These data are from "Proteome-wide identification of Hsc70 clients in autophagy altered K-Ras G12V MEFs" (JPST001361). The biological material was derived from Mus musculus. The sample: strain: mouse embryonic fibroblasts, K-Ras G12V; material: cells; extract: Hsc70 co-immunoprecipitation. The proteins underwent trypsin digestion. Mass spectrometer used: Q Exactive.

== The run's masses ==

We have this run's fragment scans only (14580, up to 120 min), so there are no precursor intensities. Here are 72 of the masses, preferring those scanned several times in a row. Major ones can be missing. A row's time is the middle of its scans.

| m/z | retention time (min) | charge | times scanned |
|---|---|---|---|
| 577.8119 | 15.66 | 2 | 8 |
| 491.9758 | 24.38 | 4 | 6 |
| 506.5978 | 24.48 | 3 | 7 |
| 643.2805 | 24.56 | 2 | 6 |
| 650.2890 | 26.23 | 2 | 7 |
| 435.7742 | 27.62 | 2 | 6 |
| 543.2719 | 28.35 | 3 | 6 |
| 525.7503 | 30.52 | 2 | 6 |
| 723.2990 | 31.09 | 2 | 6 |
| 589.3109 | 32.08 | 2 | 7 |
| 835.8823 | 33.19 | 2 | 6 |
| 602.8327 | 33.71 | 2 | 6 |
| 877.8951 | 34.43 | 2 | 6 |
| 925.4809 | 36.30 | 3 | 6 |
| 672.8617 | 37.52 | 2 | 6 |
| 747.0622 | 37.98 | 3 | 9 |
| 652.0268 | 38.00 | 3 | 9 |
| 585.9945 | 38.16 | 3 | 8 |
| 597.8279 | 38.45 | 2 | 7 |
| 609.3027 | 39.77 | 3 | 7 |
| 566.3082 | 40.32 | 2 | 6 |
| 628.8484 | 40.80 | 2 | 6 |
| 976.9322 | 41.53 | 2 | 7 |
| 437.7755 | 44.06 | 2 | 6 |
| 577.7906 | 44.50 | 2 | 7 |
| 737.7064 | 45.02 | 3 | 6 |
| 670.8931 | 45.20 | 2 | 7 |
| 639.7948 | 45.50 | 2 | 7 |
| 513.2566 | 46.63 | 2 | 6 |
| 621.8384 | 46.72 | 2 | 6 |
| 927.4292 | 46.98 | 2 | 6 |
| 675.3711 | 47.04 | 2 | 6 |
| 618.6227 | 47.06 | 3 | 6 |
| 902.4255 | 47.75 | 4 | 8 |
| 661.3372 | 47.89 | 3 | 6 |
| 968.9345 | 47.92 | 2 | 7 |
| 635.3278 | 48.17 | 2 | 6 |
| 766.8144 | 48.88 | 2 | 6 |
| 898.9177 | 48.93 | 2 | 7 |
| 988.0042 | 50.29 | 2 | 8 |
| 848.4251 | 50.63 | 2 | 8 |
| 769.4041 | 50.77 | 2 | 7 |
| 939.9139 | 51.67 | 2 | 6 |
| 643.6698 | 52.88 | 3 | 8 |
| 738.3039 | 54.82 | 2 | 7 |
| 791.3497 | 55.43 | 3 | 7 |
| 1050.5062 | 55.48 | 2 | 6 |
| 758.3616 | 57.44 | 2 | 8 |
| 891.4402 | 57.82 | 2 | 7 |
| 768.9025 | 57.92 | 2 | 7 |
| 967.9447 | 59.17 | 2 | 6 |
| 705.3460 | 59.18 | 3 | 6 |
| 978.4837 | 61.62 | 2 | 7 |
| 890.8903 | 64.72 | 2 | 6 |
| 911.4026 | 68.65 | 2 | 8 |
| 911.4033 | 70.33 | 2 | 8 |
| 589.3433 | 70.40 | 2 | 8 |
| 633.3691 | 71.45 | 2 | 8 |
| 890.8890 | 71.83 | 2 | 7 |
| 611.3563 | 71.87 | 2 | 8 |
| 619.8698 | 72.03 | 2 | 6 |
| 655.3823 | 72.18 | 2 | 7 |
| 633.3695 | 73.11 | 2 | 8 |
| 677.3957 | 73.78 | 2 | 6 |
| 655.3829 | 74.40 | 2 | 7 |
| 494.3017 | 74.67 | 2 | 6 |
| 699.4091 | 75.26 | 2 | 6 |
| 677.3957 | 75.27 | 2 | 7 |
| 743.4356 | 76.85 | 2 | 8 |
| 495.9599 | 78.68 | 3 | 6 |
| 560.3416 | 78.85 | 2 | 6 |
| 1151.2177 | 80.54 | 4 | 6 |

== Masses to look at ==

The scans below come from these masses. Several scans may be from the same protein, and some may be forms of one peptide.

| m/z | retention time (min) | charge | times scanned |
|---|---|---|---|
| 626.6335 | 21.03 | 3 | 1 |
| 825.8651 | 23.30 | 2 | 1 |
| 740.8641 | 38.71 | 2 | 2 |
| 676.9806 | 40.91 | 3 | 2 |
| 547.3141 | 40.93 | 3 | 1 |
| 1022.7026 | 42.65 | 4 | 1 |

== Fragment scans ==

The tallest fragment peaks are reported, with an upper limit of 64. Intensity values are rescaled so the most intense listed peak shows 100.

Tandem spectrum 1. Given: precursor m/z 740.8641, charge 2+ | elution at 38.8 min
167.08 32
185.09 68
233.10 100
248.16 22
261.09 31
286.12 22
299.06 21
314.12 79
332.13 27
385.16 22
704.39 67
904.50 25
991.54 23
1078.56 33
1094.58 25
Proposed peptides:
- EMAASSTVVEDITK 0.99
Ions assigned: 233.10: a2, 248.16: y2, 261.09: b2, 314.12: b3-18, 332.13: b3, 385.16: b4-18, 704.39: y6, 904.50: y8, 991.54: y9, 1078.56: y10

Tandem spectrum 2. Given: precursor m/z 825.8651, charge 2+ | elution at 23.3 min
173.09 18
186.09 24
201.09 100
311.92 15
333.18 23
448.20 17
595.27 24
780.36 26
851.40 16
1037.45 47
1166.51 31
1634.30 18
Proposed peptides:
- AEVGQEGEAGQFDGEK 0.99
Ions assigned: 173.09: a2, 186.09: internal-GQ, 201.09: b2, 333.18: y3, 448.20: y4, 595.27: y5, 780.36: y7, 851.40: y8, 1037.45: y10, 1166.51: y11

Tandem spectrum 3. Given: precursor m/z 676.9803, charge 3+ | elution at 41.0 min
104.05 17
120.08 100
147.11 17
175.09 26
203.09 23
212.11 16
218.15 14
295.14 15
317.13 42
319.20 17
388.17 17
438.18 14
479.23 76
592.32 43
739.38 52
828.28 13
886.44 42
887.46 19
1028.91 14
Proposed peptides:
- MANAGPNTNGSQFFIC[Carbamidomethyl]TAK 0.99
Ions assigned: 104.05: M immonium, 120.08: F immonium, 147.11: y1, 175.09: a2, 203.09: b2, 212.11: internal-PN, 218.15: y2, 317.13: b3, 319.20: y3, 388.17: b4, 479.23: y4, 592.32: y5, 739.38: y6

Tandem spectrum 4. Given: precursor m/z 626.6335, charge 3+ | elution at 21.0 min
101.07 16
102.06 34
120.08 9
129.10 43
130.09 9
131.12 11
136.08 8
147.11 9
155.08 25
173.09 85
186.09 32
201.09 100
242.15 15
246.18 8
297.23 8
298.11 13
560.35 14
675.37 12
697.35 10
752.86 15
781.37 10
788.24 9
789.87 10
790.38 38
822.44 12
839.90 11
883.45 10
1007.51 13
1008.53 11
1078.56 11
Relative to scan 2, this peptide measures about 227.16 Da heavier. Recurring here: scan 2's b2. Shifted by that mass: scan 2's y3 to 560.35 (y5 here), y4 to 675.37 (y6 here), y5 to 822.44 (y7 here), y7 to 1007.51 (y9 here), y8 to 1078.56 (y10 here).
Proposed peptides:
- AEVGQEGEAGQFDGEKVK 0.99
Ions assigned: 101.07: Q immonium, 102.06: E immonium, 120.08: F immonium, 129.10: y1-18, 130.09: y1-17, 147.11: y1, 173.09: a2, 186.09: internal-GQ, 201.09: b2, 246.18: y2, 560.35: y5, 675.37: y6, 697.35: y13^2, 752.86: y14-17^2, 781.37: y15-17^2, 789.87: y15^2, 822.44: y7, 1007.51: y9, 1078.56: y10

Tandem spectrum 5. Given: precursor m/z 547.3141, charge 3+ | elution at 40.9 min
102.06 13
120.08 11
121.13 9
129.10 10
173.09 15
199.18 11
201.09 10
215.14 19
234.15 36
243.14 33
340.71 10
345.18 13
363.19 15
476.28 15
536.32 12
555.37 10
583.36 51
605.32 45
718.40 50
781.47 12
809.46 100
Proposed peptides:
- ILRAEPEILELESK 0.99
Ions assigned: 102.06: E immonium, 129.10: y1-18, 173.09: y3-18^2, 199.18: a2, 201.09: internal-AE, 215.14: internal-EI-28, 234.15: y2, 243.14: internal-EI, 340.71: b6^2, 345.18: y3-18, 363.19: y3, 476.28: y4, 555.37: a5, 583.36: b5, 605.32: y5, 718.40: y6, 781.47: a7, 809.46: b7

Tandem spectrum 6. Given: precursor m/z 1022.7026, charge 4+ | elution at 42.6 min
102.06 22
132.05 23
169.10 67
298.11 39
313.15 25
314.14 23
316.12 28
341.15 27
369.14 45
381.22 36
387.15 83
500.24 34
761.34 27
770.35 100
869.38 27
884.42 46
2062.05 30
Proposed peptides:
- EADALPASTQEQDQAHGSSSPEPAGSPSEGEGVSTWESFK 0.60
- none of these 0.40
Ions assigned: 102.06: a1, 169.10: internal-PA, 298.11: b3-18, 313.15: internal-PAGS, 314.14: internal-SPE, 316.12: b3, 369.14: b4-18, 381.22: y3, 387.15: b4, 500.24: b5, 761.34: y14-18^2, 770.35: y14^2, 869.38: y17-17^2, 884.42: y7

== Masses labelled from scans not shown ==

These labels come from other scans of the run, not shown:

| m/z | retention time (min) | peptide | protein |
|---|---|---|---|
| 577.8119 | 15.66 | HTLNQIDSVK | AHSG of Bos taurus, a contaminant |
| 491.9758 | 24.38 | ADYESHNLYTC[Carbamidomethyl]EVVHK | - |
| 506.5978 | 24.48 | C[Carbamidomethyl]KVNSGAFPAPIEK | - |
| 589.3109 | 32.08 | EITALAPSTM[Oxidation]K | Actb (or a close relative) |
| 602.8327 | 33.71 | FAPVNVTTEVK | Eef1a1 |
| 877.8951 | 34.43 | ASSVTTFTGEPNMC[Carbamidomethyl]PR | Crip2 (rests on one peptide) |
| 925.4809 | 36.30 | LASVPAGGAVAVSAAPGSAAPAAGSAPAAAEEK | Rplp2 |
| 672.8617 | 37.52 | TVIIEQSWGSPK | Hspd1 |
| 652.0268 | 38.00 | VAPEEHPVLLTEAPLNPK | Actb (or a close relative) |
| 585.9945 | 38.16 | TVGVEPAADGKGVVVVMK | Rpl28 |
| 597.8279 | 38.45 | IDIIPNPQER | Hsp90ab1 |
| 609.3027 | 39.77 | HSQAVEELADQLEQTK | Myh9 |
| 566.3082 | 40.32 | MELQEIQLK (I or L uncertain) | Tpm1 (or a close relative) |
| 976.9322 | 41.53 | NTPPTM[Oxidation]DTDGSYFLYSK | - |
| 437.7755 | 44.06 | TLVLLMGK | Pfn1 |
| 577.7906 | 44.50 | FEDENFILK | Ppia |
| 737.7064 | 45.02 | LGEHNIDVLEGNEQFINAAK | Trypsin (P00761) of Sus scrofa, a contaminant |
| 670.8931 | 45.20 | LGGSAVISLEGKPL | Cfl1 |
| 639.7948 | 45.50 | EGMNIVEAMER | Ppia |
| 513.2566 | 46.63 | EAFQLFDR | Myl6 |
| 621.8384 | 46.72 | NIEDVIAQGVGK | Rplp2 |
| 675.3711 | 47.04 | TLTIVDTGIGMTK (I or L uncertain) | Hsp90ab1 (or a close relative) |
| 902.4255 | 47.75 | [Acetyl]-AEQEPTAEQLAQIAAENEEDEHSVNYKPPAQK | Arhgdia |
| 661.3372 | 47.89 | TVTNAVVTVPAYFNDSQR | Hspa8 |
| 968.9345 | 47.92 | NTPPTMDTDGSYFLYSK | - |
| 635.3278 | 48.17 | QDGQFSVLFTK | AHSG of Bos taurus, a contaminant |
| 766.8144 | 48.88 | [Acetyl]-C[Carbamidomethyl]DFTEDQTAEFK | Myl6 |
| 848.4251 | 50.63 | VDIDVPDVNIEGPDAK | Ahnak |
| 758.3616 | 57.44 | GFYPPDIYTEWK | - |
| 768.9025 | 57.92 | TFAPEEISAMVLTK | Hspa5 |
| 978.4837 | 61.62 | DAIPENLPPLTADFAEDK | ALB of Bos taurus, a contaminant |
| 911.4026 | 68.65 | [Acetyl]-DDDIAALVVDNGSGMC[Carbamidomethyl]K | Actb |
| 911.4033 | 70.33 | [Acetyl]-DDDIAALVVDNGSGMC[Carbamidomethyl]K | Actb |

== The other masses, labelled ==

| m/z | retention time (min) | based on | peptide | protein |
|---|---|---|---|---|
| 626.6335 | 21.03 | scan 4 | AEVGQEGEAGQFDGEKVK | Akap12 |
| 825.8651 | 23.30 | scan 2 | AEVGQEGEAGQFDGEK | Akap12 |
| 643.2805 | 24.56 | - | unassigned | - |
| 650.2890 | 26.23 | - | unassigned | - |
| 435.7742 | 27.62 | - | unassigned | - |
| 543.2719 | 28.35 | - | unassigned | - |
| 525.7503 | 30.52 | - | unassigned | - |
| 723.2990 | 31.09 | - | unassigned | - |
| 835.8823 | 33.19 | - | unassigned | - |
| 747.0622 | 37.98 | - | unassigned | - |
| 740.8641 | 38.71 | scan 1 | EMAASSTVVEDITK | Akap12 |
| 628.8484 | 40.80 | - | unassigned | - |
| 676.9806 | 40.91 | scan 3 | MANAGPNTNGSQFFIC[Carbamidomethyl]TAK | Ppia |
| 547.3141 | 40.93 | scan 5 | ILRAEPEILELESK | Akap12 |
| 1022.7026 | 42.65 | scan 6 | EADALPASTQEQDQAHGSSSPEPAGSPSEGEGVSTWESFK (uncertain) | Akap12, if the peptide is right |
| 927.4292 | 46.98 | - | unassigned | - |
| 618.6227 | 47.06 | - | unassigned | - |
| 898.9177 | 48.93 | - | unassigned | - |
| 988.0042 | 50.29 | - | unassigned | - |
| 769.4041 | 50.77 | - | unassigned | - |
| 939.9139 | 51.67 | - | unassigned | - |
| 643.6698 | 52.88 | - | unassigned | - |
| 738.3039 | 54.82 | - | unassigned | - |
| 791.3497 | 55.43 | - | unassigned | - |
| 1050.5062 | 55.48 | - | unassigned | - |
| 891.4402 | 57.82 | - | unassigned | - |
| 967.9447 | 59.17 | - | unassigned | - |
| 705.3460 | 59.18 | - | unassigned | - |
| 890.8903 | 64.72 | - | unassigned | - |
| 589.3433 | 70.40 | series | probably a PEG-type polymer or detergent, one of a series 44.026 Da apart in neutral mass | - |
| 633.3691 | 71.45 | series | probably a PEG-type polymer or detergent, one of a series 44.026 Da apart in neutral mass | - |
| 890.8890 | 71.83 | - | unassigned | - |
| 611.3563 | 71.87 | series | probably a PEG-type polymer or detergent, one of a series 44.026 Da apart in neutral mass | - |
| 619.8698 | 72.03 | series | probably a PEG-type polymer or detergent, one of a series 44.026 Da apart in neutral mass | - |
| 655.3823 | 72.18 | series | probably a PEG-type polymer or detergent, one of a series 44.026 Da apart in neutral mass | - |
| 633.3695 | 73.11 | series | probably a PEG-type polymer or detergent, one of a series 44.026 Da apart in neutral mass | - |
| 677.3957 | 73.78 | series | probably a PEG-type polymer or detergent, one of a series 44.026 Da apart in neutral mass | - |
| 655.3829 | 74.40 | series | probably a PEG-type polymer or detergent, one of a series 44.026 Da apart in neutral mass | - |
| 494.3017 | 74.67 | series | probably a PEG-type polymer or detergent, one of a series 44.026 Da apart in neutral mass | - |
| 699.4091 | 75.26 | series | probably a PEG-type polymer or detergent, one of a series 44.026 Da apart in neutral mass | - |
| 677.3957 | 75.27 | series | probably a PEG-type polymer or detergent, one of a series 44.026 Da apart in neutral mass | - |
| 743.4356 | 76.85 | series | probably a PEG-type polymer or detergent, one of a series 44.026 Da apart in neutral mass | - |
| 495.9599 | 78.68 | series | probably a PEG-type polymer or detergent, one of a series 44.026 Da apart in neutral mass | - |
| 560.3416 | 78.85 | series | probably a PEG-type polymer or detergent, one of a series 44.026 Da apart in neutral mass | - |
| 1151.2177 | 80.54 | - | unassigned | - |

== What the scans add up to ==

- Scans 1, 2, 4 and 5: 4 peptides of A-kinase anchor protein 12 (Akap12, Q9WTQ5). These scans cover residues 105-118, 1227-1244 and 1492-1505 of its 1684 residues. Scan 6 may belong here too.